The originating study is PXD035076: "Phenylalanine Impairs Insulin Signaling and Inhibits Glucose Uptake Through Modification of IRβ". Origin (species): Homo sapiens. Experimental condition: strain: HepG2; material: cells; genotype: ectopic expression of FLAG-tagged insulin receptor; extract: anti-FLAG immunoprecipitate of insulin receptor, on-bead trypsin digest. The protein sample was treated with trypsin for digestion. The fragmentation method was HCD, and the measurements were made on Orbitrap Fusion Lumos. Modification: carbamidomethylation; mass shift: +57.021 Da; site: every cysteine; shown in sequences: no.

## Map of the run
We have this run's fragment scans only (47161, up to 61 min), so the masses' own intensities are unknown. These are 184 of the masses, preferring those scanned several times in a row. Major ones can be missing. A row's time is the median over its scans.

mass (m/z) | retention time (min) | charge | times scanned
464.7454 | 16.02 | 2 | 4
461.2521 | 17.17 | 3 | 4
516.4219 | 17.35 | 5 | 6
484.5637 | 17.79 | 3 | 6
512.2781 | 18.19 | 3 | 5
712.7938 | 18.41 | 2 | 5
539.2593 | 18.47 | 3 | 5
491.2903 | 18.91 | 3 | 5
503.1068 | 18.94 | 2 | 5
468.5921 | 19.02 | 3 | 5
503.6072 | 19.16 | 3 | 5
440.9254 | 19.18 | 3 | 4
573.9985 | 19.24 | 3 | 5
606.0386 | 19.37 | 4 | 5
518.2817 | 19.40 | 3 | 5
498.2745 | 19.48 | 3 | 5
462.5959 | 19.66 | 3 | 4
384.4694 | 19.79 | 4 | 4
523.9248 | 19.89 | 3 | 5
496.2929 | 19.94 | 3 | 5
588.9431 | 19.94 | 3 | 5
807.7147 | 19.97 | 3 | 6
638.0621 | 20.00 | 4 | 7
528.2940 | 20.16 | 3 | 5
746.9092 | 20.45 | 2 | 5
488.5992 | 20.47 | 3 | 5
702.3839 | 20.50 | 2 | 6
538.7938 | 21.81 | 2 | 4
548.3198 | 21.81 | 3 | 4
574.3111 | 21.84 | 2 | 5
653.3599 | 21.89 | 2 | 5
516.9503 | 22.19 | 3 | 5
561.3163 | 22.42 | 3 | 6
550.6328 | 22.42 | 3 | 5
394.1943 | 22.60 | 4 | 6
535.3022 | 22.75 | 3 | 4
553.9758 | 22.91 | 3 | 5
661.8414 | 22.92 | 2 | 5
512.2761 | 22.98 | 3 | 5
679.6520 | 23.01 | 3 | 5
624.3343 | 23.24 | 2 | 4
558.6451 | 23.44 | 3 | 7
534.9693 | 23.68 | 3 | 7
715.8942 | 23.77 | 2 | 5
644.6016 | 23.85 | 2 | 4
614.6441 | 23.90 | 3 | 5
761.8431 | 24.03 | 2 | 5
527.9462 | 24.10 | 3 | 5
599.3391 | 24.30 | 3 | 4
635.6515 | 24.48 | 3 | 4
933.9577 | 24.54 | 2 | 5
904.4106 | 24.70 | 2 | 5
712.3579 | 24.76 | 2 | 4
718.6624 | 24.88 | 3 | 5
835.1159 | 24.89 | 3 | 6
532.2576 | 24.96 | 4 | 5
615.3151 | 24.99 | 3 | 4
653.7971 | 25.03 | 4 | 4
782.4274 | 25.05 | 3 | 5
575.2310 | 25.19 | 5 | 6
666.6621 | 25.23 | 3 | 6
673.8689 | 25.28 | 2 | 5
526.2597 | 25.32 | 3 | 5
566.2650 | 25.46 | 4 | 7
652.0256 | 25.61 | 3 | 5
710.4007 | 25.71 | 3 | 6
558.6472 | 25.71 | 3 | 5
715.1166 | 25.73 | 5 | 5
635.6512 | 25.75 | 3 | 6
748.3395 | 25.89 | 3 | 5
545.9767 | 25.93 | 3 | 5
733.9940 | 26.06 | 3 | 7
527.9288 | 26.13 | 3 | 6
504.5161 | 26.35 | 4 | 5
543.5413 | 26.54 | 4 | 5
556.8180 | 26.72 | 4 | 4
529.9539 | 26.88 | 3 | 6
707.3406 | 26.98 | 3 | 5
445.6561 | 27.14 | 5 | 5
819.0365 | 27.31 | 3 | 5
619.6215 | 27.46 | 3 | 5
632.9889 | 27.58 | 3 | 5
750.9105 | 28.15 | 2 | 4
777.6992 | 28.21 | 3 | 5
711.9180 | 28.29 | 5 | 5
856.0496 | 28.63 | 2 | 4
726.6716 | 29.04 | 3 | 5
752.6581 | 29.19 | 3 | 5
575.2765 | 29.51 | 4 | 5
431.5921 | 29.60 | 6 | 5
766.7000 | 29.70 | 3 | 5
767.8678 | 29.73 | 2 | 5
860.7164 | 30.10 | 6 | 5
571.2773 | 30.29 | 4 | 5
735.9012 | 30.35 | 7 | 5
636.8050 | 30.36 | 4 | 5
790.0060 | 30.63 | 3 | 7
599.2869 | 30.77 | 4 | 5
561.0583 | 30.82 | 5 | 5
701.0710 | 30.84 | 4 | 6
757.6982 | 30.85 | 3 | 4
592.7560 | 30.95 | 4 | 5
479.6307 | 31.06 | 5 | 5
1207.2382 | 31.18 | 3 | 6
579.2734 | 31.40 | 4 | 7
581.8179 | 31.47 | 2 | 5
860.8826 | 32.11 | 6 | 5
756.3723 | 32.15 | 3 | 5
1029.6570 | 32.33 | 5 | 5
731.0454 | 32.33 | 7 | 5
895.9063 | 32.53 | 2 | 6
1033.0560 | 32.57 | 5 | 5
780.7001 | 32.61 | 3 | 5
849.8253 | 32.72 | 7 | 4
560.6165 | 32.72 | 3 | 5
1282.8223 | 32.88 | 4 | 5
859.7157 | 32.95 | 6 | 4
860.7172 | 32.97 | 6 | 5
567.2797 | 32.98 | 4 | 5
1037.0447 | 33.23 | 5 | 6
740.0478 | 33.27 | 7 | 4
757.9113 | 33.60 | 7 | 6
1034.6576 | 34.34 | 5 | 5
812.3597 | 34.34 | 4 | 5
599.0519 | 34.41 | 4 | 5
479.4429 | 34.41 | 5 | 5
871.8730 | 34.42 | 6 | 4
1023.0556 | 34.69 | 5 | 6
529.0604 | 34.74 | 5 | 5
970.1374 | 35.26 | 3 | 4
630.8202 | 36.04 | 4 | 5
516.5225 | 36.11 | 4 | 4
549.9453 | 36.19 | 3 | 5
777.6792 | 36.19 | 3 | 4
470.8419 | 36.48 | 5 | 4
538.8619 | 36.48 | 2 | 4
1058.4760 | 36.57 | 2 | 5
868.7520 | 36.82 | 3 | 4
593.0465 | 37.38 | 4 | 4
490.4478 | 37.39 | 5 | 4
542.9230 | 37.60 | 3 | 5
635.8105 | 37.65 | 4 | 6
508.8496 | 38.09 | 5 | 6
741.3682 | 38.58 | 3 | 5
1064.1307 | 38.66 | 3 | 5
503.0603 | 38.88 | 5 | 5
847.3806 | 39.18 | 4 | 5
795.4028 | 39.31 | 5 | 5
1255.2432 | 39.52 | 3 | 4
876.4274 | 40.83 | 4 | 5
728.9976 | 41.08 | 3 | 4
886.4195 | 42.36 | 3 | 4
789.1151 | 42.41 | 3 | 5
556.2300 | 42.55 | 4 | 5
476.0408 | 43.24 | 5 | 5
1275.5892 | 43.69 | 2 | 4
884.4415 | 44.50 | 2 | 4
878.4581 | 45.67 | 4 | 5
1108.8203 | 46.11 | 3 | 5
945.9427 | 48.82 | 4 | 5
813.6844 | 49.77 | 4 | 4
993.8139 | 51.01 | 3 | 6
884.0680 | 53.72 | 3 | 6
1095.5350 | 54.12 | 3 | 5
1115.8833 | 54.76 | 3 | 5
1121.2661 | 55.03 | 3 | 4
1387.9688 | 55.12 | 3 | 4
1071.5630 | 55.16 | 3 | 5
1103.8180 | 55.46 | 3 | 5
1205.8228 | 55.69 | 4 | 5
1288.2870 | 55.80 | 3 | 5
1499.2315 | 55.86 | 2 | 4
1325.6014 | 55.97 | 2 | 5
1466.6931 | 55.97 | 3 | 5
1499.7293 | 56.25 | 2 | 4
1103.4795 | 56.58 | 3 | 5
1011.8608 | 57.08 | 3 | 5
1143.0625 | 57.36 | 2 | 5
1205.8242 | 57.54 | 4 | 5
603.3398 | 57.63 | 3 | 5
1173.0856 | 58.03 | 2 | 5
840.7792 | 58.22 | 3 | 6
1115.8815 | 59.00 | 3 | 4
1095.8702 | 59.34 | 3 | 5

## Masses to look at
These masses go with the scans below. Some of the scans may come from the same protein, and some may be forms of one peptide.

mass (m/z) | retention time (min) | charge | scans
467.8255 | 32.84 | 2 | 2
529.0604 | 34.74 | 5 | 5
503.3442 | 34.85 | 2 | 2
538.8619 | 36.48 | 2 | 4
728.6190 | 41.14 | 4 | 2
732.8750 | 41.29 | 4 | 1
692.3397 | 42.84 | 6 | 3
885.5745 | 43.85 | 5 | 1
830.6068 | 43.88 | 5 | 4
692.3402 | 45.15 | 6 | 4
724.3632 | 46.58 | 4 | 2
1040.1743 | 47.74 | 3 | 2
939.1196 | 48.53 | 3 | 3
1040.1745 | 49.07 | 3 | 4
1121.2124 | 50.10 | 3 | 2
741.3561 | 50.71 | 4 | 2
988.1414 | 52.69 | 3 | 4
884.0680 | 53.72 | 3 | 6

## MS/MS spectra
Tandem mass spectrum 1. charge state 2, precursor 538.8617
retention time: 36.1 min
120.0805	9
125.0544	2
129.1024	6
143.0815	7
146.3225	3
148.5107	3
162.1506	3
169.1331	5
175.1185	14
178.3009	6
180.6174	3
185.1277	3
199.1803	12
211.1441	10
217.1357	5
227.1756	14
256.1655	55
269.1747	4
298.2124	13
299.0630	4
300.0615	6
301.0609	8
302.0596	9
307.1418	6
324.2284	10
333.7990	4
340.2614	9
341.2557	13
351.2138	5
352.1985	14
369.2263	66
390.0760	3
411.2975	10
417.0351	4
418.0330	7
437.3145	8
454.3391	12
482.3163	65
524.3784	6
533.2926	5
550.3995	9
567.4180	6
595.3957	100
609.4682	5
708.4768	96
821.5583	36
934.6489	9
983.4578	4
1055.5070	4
Fragment assignments:
143.08: b2
175.12: y1
185.13: internal AL
199.18: internal LL-CO
211.14: internal LP
227.18: internal LL
256.17: b3
298.21: internal ALL
324.23: internal LLP
340.26: internal LLL
351.21: y3-H2O
352.20: y3-NH3
369.23: y3
411.30: internal ALLL
437.31: internal LLLP
482.32: y4
595.40: y5
708.48: y6
821.56: y7
934.65: y8
Proposed peptides:
1. AALLLLLPPR | almost certain

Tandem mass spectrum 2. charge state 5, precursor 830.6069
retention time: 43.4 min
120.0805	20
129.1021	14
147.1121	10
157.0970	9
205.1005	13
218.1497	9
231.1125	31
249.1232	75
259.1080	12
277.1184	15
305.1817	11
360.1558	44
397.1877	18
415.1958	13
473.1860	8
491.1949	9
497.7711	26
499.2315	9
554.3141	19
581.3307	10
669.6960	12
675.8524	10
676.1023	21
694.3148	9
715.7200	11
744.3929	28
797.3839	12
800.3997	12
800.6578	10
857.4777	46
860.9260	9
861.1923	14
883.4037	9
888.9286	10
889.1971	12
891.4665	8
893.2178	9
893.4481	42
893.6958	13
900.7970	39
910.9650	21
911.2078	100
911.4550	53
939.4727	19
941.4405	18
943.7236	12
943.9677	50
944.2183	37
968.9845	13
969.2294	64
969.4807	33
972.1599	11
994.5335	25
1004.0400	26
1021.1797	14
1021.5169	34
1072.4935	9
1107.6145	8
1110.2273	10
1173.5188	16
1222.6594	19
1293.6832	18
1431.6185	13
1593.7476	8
Fragment assignments:
120.08: F immonium
129.10: y1-H2O
147.11: y1
218.15: y2
249.12: a2
259.11: b2-H2O
277.12: b2
305.18: y3
360.16: b3-H2O
491.19: b4-H2O
497.77: y8++
499.23: internal HFVD
554.31: y9++
581.33: y5
669.70: y17+++
694.31: internal PSEKDH
744.39: y6
857.48: y7
891.47: y15++
900.80: y23+++
972.16: y25+++
994.53: y8
1004.04: y17++
1021.18: y26+++
1021.52: y26+++ 13C
1107.61: y9
1222.66: y10
1293.68: y11
1431.62: b12-H2O
Proposed peptides:
1. EFTMAEIEHFVDPSEKDHPKFQNVADLHLYLYSAK | highly likely

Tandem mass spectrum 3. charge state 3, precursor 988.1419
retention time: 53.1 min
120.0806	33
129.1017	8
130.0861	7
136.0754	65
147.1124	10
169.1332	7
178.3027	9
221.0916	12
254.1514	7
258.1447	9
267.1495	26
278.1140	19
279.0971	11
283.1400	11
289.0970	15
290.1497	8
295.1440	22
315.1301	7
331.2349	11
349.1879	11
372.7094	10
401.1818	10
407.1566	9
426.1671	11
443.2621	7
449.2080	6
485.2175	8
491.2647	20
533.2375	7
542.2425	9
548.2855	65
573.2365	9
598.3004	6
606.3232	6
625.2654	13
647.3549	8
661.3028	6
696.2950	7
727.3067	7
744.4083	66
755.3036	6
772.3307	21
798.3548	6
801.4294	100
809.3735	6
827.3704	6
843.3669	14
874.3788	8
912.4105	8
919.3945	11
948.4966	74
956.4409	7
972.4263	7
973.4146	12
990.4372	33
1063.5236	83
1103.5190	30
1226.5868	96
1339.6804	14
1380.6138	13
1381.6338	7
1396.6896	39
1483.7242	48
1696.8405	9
Fragment assignments:
120.08: F immonium
129.10: y1-H2O
130.09: y1-NH3
136.08: Y immonium
147.11: y1
221.09: internal YG
254.15: internal GPV
258.14: internal SGL
267.15: a2
278.11: internal YGG
279.10: internal YD
289.10: internal GCA
290.15: internal AFA
295.14: b2
315.13: internal DQA
331.23: y3
372.71: y7++
407.16: internal YDQ
426.17: internal FYD
485.22: internal PVGCA
491.26: y4
548.29: y5
573.24: b4
598.30: internal PVGCAL
647.35: y6
744.41: y7
755.30: b6-NH3
772.33: b6
801.43: y8
919.39: b7
948.50: y9
972.43: b8-H2O
973.41: b8-NH3
990.44: b8
1063.52: y10
1103.52: b9
1226.59: y11
1339.68: y12
1380.61: b12
1396.69: y13
1483.72: y14
1696.84: y17
Proposed peptides:
1. FFYDQAFAIYGGVSGLYDFGPVGCALK | almost certain

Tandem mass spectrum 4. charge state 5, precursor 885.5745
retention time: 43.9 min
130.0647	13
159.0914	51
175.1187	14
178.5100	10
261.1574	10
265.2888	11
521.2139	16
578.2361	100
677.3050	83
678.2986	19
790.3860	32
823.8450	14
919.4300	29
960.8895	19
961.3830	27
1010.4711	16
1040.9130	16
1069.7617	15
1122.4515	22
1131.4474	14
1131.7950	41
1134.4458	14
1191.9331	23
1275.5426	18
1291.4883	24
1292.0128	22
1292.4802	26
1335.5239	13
Fragment assignments:
159.09: W immonium
175.12: y1
521.21: y4
578.24: y5
677.31: y6
790.39: y7
919.43: y8
960.89: b15++
961.38: b15++ 13C
1040.91: b16++
1291.49: b20++
Proposed peptides:
1. FRQHMENEMAHYACDCWDAESKTSYGWIEIVGCADR via the M+1 peak | about even
2. FRQHMEN(+0.98)EMAHYACDCWDAESKTSYGWIEIVGCADR | less likely
3. FRQ(+0.98)HMENEMAHYACDCWDAESKTSYGWIEIVGCADR | less likely

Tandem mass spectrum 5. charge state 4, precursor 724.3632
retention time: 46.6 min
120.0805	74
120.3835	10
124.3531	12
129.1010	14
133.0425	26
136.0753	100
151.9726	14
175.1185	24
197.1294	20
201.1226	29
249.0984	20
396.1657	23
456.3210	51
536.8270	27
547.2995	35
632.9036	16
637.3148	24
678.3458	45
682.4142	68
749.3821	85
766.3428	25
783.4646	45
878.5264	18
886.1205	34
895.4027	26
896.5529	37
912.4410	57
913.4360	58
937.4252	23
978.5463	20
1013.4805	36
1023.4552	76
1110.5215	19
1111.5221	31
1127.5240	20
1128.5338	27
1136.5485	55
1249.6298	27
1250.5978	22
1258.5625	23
Fragment assignments:
120.08: F immonium
133.04: C(cam) immonium
197.13: internal PV
249.10: b2
396.17: b3
456.32: y4
637.31: b5
682.41: y6
766.34: b6
783.46: y7
878.53: y8-H2O
895.40: b7
896.55: y8
1023.46: b8
1136.55: b9
1249.63: b10
Proposed peptides:
1. (-17.03)-QHFIQEEQILEIDCTMLTPEPVLK | almost certain

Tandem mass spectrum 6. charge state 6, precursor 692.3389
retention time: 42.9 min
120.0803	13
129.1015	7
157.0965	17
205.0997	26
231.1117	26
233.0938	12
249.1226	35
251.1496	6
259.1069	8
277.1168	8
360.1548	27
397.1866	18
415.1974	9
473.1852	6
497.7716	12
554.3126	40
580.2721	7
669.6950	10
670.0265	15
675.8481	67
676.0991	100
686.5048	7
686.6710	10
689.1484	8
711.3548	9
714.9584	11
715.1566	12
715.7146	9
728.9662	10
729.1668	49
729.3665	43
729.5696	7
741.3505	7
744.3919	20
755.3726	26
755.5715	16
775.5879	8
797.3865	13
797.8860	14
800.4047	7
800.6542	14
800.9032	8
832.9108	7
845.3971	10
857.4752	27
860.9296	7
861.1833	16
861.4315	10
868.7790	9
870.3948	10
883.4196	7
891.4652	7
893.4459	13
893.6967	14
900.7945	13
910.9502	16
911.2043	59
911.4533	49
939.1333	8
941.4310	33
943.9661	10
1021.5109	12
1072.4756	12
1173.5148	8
The same neutral mass as scan 2, in a different charge state. Recurring here: that scan's b2, y6, y7, y8++, y9++, y15++, y17+++ and y23+++.
Fragment assignments:
120.08: F immonium
129.10: y1-H2O
249.12: a2
259.11: b2-H2O
277.12: b2
360.15: b3-H2O
497.77: y8++
554.31: y9++
669.70: y17+++
670.03: y17+++ 13C
744.39: y6
857.48: y7
891.47: y15++
900.79: y23+++
939.13: y24+++
Proposed peptides:
1. EFTMAEIEHFVDPSEKDHPKFQNVADLHLYLYSAK | highly likely

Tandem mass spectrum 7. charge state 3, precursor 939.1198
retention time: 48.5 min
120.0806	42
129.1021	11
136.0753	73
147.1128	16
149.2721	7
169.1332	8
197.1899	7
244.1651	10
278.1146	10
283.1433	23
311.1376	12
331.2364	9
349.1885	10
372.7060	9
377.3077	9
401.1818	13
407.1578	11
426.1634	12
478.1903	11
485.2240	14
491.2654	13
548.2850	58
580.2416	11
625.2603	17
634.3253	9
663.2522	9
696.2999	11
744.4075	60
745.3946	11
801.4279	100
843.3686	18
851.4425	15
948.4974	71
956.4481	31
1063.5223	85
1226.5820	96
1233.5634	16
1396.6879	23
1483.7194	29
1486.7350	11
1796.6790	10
Against scan 3, the neutral mass is about 147.07 Da lighter. Recurring here: scan 3's y7, y7++, y8, y9, y10, y11, y13 and y14. Shifted by that mass: scan 3's b4 to 426.16 (b3 here), b6 to 625.26 (b5 here), b8 to 843.37 (b7 here), b9 to 956.45 (b8 here), b12 to 1233.56 (b11 here).
Fragment assignments:
120.08: F immonium
129.10: y1-H2O
136.08: Y immonium
147.11: y1
278.11: internal YGG
283.14: a2
311.14: b2
331.24: y3
372.71: y7++
407.16: internal YDQ
426.16: b3
478.19: internal YDQA
491.27: y4
548.29: y5
625.26: b5
744.41: y7
801.43: y8
843.37: b7
948.50: y9
956.45: b8
1063.52: y10
1226.58: y11
1233.56: b11
1396.69: y13
1483.72: y14
Proposed peptides:
1. FYDQAFAIYGGVSGLYDFGPVGCALK | almost certain

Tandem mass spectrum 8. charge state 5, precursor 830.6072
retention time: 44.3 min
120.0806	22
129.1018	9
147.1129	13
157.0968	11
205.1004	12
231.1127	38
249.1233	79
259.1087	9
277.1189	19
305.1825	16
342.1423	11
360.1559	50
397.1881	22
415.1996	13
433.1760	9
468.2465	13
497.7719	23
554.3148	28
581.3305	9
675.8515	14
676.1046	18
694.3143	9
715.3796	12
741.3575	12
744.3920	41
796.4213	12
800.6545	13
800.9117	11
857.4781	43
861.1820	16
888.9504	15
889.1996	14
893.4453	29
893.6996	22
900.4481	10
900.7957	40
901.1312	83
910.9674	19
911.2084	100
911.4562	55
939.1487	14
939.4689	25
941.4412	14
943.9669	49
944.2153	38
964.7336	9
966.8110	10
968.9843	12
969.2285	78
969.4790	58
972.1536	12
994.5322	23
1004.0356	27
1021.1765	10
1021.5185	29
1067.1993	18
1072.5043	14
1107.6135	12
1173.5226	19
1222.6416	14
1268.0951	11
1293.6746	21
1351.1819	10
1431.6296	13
The same precursor as scan 2. Recurring here: scan 2's y9, y9++, y10, y11, y17++, y23+++, y25+++ and y26+++.
Fragment assignments:
120.08: F immonium
129.10: y1-H2O
147.11: y1
249.12: a2
259.11: b2-H2O
277.12: b2
305.18: y3
360.16: b3-H2O
433.18: internal TMAE
468.25: y4
497.77: y8++
554.31: y9++
581.33: y5
694.31: internal PSEKDH
715.38: y18+++
744.39: y6
796.42: y20+++
857.48: y7
900.80: y23+++
901.13: y23+++ 13C
939.15: y24+++
972.15: y25+++
994.53: y8
1004.04: y17++
1021.18: y26+++
1021.52: y26+++ 13C
1107.61: y9
1222.64: y10
1293.67: y11
1431.63: b12-H2O
Proposed peptides:
1. EFTMAEIEHFVDPSEKDHPKFQNVADLHLYLYSAK | almost certain

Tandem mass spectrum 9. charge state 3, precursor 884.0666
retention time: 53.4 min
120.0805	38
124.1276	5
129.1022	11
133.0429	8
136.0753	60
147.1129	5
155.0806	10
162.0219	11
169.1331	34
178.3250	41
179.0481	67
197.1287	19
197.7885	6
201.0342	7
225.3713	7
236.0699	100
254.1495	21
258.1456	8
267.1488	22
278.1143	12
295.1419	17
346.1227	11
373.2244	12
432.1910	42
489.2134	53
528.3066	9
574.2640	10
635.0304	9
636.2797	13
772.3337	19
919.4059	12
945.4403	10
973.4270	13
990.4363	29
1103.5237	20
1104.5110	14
Compared with scan 3, the neutral mass is about 312.23 Da lighter. Recurring here: scan 3's b2, b6, b7, b8 and b9. Moved by the same mass: that scan's y7 to 432.19 (y4 here), y8 to 489.21 (y5 here), y9 to 636.28 (y6 here).
Fragment assignments:
120.08: F immonium
133.04: C(cam) immonium
136.08: Y immonium
155.08: internal GP
169.13: internal PV-CO
179.05: y1
197.13: internal PV
236.07: y2
254.15: internal GPV
258.15: internal SGL
267.15: a2
278.11: internal YGG
295.14: b2
432.19: y4
489.21: y5
636.28: y6
772.33: b6
919.41: b7
990.44: b8
1103.52: b9
Proposed peptides:
1. FFYDQAFAIYGGVSGLYDFGPVGC | highly likely

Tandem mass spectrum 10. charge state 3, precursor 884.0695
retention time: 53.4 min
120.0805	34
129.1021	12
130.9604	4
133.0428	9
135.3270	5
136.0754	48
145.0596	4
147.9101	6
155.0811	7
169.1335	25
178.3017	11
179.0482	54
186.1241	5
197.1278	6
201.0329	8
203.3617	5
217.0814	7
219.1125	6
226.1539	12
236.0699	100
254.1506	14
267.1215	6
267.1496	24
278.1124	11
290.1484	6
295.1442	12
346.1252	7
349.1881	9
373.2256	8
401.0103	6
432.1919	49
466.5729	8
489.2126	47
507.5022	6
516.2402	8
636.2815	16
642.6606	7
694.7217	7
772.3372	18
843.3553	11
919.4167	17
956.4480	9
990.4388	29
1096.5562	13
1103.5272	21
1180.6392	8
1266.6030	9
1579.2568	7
The same precursor as scan 9 and at about the same time. Recurring here: scan 9's b6, b8, b9, y1, y2, y4, y5 and y6.
Fragment assignments:
120.08: F immonium
133.04: C(cam) immonium
136.08: Y immonium
145.06: internal SG
155.08: internal GP
169.13: internal PV-CO
179.05: y1
197.13: internal PV
219.11: internal AF
236.07: y2
254.15: internal GPV
267.15: a2
278.11: internal YGG
290.15: internal AFA
295.14: b2
432.19: y4
489.21: y5
636.28: y6
772.34: b6
990.44: b8
1103.53: b9
1266.60: b10
Proposed peptides:
1. FFYDQAFAIYGGVSGLYDFGPVGC | highly likely

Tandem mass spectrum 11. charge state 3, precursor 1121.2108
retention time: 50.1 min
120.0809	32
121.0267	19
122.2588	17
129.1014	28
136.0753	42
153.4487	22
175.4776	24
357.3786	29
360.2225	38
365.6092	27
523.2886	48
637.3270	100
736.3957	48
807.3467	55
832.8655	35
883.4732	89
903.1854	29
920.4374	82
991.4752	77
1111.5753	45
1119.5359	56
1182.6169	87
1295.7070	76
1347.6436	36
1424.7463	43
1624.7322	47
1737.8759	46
Fragment assignments:
120.08: F immonium
129.10: y1-H2O
136.08: Y immonium
360.22: y3
523.29: y4
637.33: y5
736.40: y6
807.35: b7
832.87: b15-NH3++
883.47: y7
920.44: b8
991.48: b9
1111.58: y9
1119.54: b10
1182.62: y10
1295.71: y11
1347.64: b12
1424.75: y12
1624.73: b14
1737.88: y15
Proposed peptides:
1. KSEM(+15.99)ESVLAQLDNYGQQELADLFVNYNVK | almost certain

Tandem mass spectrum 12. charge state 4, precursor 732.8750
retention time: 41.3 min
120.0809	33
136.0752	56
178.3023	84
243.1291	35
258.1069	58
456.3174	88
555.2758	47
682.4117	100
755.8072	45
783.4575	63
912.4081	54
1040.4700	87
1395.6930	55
Fragment assignments:
120.08: F immonium
258.11: internal QE
456.32: y4
682.41: y6
783.46: y7
912.41: b7
1040.47: b8
1395.69: b11
Proposed peptides:
1. QHFIQEEQILEIDCTM(+15.99)LTPEPVLK via the M+1 peak | highly likely

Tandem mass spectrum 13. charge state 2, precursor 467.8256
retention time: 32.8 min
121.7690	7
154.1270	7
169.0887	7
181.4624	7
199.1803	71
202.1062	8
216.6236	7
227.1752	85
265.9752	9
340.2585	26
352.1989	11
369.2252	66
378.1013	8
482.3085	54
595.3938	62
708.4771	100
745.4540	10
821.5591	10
Compared with scan 1, the neutral mass is about 142.07 Da lighter. The peaks in common include that scan's y3, y4, y5, y6 and y7.
Fragment assignments:
199.18: a2
227.18: b2
340.26: b3
352.20: y3-NH3
369.23: y3
482.31: y4
595.39: y5
708.48: y6
821.56: y7
Proposed peptides:
1. LLLLLPPR | almost certain

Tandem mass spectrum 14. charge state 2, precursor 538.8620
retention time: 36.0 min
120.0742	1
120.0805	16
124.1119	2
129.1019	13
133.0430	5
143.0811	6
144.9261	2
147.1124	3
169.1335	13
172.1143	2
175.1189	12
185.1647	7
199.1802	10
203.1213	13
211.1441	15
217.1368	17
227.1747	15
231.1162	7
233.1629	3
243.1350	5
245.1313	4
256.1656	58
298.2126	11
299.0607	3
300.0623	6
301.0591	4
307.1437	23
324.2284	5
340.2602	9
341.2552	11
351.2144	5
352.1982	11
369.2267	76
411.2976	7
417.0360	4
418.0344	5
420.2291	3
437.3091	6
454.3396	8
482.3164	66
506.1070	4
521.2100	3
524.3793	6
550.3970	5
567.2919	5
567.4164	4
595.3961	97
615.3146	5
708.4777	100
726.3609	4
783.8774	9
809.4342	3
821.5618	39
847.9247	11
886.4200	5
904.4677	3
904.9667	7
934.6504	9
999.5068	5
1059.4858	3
Same precursor as scan 1 and at about the same time. Recurring here: that scan's b3, y1, y3, y4, y5, y6, y7 and y8.
Fragment assignments:
143.08: b2
175.12: y1
199.18: internal LL-CO
211.14: internal LP
227.17: internal LL
256.17: b3
298.21: internal ALL
324.23: internal LLP
340.26: internal LLL
351.21: y3-H2O
352.20: y3-NH3
369.23: y3
411.30: internal ALLL
482.32: y4
595.40: y5
708.48: y6
821.56: y7
934.65: y8
Proposed peptides:
1. AALLLLLPPR | almost certain

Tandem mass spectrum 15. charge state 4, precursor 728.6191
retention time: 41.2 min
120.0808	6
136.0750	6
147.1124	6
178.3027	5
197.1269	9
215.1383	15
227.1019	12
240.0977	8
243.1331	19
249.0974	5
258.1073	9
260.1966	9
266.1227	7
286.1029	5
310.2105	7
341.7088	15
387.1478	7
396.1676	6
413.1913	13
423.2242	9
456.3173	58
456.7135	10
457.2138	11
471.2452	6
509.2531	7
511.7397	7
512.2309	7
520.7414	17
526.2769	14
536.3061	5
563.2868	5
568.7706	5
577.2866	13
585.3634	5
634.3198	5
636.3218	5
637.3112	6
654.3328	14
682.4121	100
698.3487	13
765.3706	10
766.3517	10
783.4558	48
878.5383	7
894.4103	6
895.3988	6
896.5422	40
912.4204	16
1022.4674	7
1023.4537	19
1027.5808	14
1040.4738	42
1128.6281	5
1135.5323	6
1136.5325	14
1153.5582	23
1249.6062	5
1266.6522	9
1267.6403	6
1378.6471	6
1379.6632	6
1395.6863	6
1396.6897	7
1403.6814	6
Relative to scan 5, this peptide measures about 17.02 Da heavier. Shared peaks include that scan's y4, y6, y7 and y8. Shifted by that mass: scan 5's b2 to 266.12, b3 to 413.19, b5 to 654.33, b7 to 912.42, b8 to 1040.47.
Fragment assignments:
120.08: F immonium
147.11: y1
197.13: internal PV
215.14: internal LT
227.10: internal PE
240.10: internal QE-H2O
243.13: internal LE
249.10: b2-NH3
258.11: internal QE
260.20: y2
266.12: b2
310.21: internal PVL
341.71: y6++
387.15: internal QEE
396.17: b3-NH3
413.19: b3
423.22: internal PEPV
456.32: y4
456.71: b7++
457.21: b7++ 13C
471.25: internal LEID
509.25: b4-NH3
511.74: b8-H2O++
512.23: b8-NH3++
520.74: b8++
526.28: b4
536.31: internal PEPVL
568.77: b9-NH3++
577.29: b9++
585.36: y5
636.32: b5-H2O
637.31: b5-NH3
654.33: b5
682.41: y6
698.35: b11++
765.37: b6-H2O
766.35: b6-NH3
783.46: y7
878.54: y8-H2O
894.41: b7-H2O
895.40: b7-NH3
896.54: y8
912.42: b7
1022.47: b8-H2O
1023.45: b8-NH3
1027.58: y9
1040.47: b8
1128.63: y10
1136.53: b9-NH3
1153.56: b9
1249.61: b10-NH3
1266.65: b10
1378.65: b11-NH3
1395.69: b11
1396.69: b11 13C
1403.68: y12
Proposed peptides:
1. QHFIQEEQILEIDCTMLTPEPVLK | almost certain

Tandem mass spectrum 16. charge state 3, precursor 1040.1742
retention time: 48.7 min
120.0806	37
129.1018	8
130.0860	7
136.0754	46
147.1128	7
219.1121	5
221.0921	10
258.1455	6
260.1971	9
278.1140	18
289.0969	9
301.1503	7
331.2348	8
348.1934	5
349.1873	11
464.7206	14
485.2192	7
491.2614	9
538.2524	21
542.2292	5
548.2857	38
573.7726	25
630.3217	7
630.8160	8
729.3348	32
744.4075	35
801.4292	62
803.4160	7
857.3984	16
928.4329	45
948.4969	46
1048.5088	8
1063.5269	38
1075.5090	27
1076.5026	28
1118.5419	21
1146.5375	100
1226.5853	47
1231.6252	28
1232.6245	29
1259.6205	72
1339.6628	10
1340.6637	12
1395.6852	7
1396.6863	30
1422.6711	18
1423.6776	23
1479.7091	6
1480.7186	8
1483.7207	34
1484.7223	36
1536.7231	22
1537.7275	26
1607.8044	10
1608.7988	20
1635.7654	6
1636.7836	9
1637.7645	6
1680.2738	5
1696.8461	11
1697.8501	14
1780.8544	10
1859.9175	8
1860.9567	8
Compared with scan 3, this peptide measures about 156.10 Da heavier. Shared peaks include scan 3's y8, y9, y10, y11, y12, y13, y14 and y17. Shifted by that mass: that scan's b4 to 729.33 (b5 here), b6 to 928.43 (b7 here), b7 to 1075.51 (b8 here), b8 to 1146.54 (b9 here), b9 to 1259.62 (b10 here).
Fragment assignments:
120.08: F immonium
129.10: y1-H2O
130.09: y1-NH3
136.08: Y immonium
147.11: y1
219.11: internal AF
221.09: internal YG
258.15: internal SGL
260.20: y2
278.11: internal YGG
289.10: internal GCA
301.15: internal GGVS
331.23: y3
348.19: internal AIY
464.72: b7++
485.22: internal PVGCA
491.26: y4
538.25: b8++
548.29: y5
573.77: b9++
630.32: b10++
729.33: b5
744.41: y7
801.43: y8
857.40: b6
928.43: b7
948.50: y9
1063.53: y10
1075.51: b8
1118.54: a9
1146.54: b9
1226.59: y11
1231.63: a10
1232.62: a10 13C
1259.62: b10
1339.66: y12
1340.66: y12 13C
1396.69: y13
1422.67: b11
1423.68: b11 13C
1479.71: b12
1480.72: b12 13C
1483.72: y14
1484.72: y14 13C
1536.72: b13
1537.73: b13 13C
1696.85: y17
1697.85: y17 13C
1859.92: y18
Proposed peptides:
1. RFFYDQAFAIYGGVSGLYDFGPVGCALK | almost certain

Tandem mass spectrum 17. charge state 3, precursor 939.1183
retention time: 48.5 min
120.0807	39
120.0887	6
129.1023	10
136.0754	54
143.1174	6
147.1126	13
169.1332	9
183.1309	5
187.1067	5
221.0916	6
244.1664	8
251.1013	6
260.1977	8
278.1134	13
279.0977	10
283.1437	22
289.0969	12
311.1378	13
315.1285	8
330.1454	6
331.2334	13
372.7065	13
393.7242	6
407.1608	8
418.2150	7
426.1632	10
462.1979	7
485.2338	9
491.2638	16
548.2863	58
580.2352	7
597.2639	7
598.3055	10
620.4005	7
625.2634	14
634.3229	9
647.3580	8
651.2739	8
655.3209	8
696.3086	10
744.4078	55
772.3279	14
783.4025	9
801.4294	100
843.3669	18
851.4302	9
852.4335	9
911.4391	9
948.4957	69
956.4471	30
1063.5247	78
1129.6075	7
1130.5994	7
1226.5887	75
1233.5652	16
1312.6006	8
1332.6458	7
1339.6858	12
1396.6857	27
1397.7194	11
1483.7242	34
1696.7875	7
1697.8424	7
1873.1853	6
Same precursor as scan 7 and at about the same time. Recurring here: scan 7's y7, y7++, y8, y9, y10, y11, y13 and y14.
Fragment assignments:
120.08: F immonium
129.10: y1-H2O
136.08: Y immonium
147.11: y1
187.11: internal VS
221.09: internal YG
251.10: internal YD-CO
260.20: y2
278.11: internal YGG
279.10: internal YD
283.14: a2
289.10: internal GCA
311.14: b2
315.13: internal DQA
331.23: y3
372.71: y7++
426.16: b3
462.20: internal DQAF
491.26: y4
548.29: y5
597.26: a5
598.31: internal PVGCAL
625.26: b5
647.36: y6
744.41: y7
772.33: b6
801.43: y8
843.37: b7
948.50: y9
956.45: b8
1063.52: y10
1226.59: y11
1233.57: b11
1339.69: y12
1396.69: y13
1483.72: y14
Proposed peptides:
1. FYDQAFAIYGGVSGLYDFGPVGCALK | almost certain

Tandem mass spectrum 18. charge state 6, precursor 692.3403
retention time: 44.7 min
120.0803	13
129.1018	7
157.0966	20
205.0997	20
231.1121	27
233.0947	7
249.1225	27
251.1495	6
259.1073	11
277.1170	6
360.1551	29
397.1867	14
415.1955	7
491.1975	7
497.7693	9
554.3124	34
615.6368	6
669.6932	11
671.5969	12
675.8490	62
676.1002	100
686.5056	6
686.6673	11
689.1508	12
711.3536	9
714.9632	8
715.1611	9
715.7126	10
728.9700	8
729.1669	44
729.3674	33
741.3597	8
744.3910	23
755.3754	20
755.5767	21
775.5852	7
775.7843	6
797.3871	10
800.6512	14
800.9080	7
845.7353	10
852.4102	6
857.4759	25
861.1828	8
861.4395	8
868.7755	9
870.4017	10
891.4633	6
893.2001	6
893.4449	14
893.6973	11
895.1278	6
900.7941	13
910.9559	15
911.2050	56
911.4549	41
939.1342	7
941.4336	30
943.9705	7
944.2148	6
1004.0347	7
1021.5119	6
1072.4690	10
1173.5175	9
The same neutral mass as scan 2, at another charge. Shared peaks include scan 2's y6, y7, y8++, y9++, y15++, y17++, y17+++ and y23+++.
Fragment assignments:
120.08: F immonium
129.10: y1-H2O
249.12: a2
259.11: b2-H2O
277.12: b2
360.16: b3-H2O
491.20: b4-H2O
497.77: y8++
554.31: y9++
669.69: y17+++
744.39: y6
857.48: y7
891.46: y15++
900.79: y23+++
939.13: y24+++
1004.03: y17++
Proposed peptides:
1. EFTMAEIEHFVDPSEKDHPKFQNVADLHLYLYSAK | highly likely

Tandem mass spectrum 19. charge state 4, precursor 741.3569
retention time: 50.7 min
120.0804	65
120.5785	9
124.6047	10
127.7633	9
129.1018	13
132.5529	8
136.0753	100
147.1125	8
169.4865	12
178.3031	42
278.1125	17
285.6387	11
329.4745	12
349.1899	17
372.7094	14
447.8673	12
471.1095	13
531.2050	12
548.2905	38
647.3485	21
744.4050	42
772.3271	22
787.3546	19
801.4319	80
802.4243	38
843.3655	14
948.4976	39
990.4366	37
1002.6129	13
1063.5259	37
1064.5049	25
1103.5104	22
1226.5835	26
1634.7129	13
The same neutral mass as scan 3, in a different charge state, but 2 min earlier. Recurring here: that scan's y5, y6, y7, y7++, y8, y9, y10 and y11.
Fragment assignments:
120.08: F immonium
129.10: y1-H2O
136.08: Y immonium
147.11: y1
278.11: internal YGG
372.71: y7++
548.29: y5
647.35: y6
744.41: y7
772.33: b6
801.43: y8
948.50: y9
990.44: b8
1063.53: y10
1103.51: b9
1226.58: y11
Proposed peptides:
1. FFYDQAFAIYGGVSGLYDFGPVGCALK | highly likely

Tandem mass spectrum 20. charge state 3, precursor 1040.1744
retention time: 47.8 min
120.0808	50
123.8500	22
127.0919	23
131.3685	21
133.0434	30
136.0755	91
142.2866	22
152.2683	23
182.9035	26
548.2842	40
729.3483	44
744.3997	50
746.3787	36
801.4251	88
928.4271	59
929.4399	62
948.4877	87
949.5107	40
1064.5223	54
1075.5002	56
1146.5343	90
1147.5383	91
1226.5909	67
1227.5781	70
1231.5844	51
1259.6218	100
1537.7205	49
The same precursor as scan 16. Shared peaks include scan 16's b8, b9, b10, y5, y7, y8, y9 and y11.
Fragment assignments:
120.08: F immonium
133.04: C(cam) immonium
136.08: Y immonium
548.28: y5
729.35: b5
744.40: y7
801.43: y8
928.43: b7
948.49: y9
1075.50: b8
1146.53: b9
1147.54: b9 13C
1226.59: y11
1227.58: b22-H2O++
1259.62: b10
Proposed peptides:
1. RFFYDQAFAIYGGVSGLYDFGPVGCALK | highly likely

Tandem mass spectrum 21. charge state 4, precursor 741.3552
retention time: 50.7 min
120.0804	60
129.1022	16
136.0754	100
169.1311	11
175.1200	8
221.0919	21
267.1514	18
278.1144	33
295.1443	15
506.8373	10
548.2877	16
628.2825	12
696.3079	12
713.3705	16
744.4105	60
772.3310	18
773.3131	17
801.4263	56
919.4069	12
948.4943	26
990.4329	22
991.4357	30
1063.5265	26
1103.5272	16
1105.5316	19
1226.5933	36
The same precursor as scan 19 and at about the same time. The peaks in common include scan 19's b8, b9, y5, y7, y8, y9, y10 and y11.
Fragment assignments:
120.08: F immonium
129.10: y1-H2O
136.08: Y immonium
221.09: internal YG
267.15: a2
278.11: internal YGG
295.14: b2
548.29: y5
744.41: y7
772.33: b6
801.43: y8
919.41: b7
948.49: y9
990.43: b8
1063.53: y10
1103.53: b9
1226.59: y11
Proposed peptides:
1. FFYDQAFAIYGGVSGLYDFGPVGCALK | highly likely

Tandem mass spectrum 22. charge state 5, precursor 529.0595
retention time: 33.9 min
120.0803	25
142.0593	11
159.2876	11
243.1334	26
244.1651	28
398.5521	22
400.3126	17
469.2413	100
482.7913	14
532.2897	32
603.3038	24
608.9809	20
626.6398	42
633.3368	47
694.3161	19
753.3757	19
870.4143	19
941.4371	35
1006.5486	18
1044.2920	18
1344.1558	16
Fragment assignments:
120.08: b2-NH3++
243.13: internal EI
244.17: y2
469.24: y8++
532.29: b4
626.64: y16+++
633.34: b5
694.32: internal PSEKDH
Proposed peptides:
1. VREFTMAEIEHFVDPSEKDHPK | highly likely

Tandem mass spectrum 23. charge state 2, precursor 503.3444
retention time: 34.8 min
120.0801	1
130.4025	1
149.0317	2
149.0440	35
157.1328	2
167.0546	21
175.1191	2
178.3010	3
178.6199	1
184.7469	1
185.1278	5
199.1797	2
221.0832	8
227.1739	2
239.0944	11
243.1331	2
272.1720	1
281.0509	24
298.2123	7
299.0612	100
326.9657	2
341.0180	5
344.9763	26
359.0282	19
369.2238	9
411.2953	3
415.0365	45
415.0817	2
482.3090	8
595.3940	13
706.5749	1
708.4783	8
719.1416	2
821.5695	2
Relative to scan 1, this peptide measures about 71.03 Da lighter. The peaks in common include scan 1's y1, y3, y4, y5, y6 and y7. Moved by the same mass: scan 1's b3 to 185.13 (b2 here).
Fragment assignments:
157.13: a2
175.12: y1
185.13: b2
272.17: y2
298.21: b3
369.22: y3
411.30: b4
482.31: y4
595.39: y5
708.48: y6
821.57: y7
Proposed peptides:
1. ALLLLLPPR | almost certain

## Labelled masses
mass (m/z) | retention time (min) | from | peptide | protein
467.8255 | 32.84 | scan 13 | LLLLLPPR | GARS1 (or a close relative)
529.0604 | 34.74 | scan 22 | VREFTMAEIEHFVDPSEKDHPK | GARS1
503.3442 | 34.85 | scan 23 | ALLLLLPPR | GARS1
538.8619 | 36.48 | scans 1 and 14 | AALLLLLPPR | GARS1
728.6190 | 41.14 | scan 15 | QHFIQEEQILEIDCTMLTPEPVLK | GARS1
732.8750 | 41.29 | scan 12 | QHFIQEEQILEIDCTM(+15.99)LTPEPVLK via the M+1 peak | GARS1
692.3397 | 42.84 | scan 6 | EFTMAEIEHFVDPSEKDHPKFQNVADLHLYLYSAK | GARS1
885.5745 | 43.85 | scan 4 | FRQHMENEMAHYACDCWDAESKTSYGWIEIVGCADR via the M+1 peak (modification uncertain) | GARS1
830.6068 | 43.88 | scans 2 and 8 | EFTMAEIEHFVDPSEKDHPKFQNVADLHLYLYSAK | GARS1
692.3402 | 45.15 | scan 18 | EFTMAEIEHFVDPSEKDHPKFQNVADLHLYLYSAK | GARS1
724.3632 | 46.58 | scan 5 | (-17.03)-QHFIQEEQILEIDCTMLTPEPVLK | GARS1
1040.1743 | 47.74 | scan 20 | RFFYDQAFAIYGGVSGLYDFGPVGCALK | GARS1
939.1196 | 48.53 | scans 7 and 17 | FYDQAFAIYGGVSGLYDFGPVGCALK | GARS1
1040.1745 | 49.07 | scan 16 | RFFYDQAFAIYGGVSGLYDFGPVGCALK | GARS1
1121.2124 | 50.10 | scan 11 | KSEM(+15.99)ESVLAQLDNYGQQELADLFVNYNVK | GARS1
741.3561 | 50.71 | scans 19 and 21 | FFYDQAFAIYGGVSGLYDFGPVGCALK | GARS1
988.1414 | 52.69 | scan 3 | FFYDQAFAIYGGVSGLYDFGPVGCALK | GARS1
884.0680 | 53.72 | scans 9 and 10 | FFYDQAFAIYGGVSGLYDFGPVGC | GARS1

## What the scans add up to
- Scans 1, 2, 3, 4, 5, 6, 7, 8, 9, 10, 11, 12, 13, 14, 15, 16, 17, 18, 19, 20, 21, 22 and 23: 12 peptides of Glycine--tRNA ligase (GARS1, P41250). These scans cover residues 14-23, 131-158, 167-190, 236-264, 343-379 and 429-464 of its 739 residues. 1 of the peptides could also come from a close relative.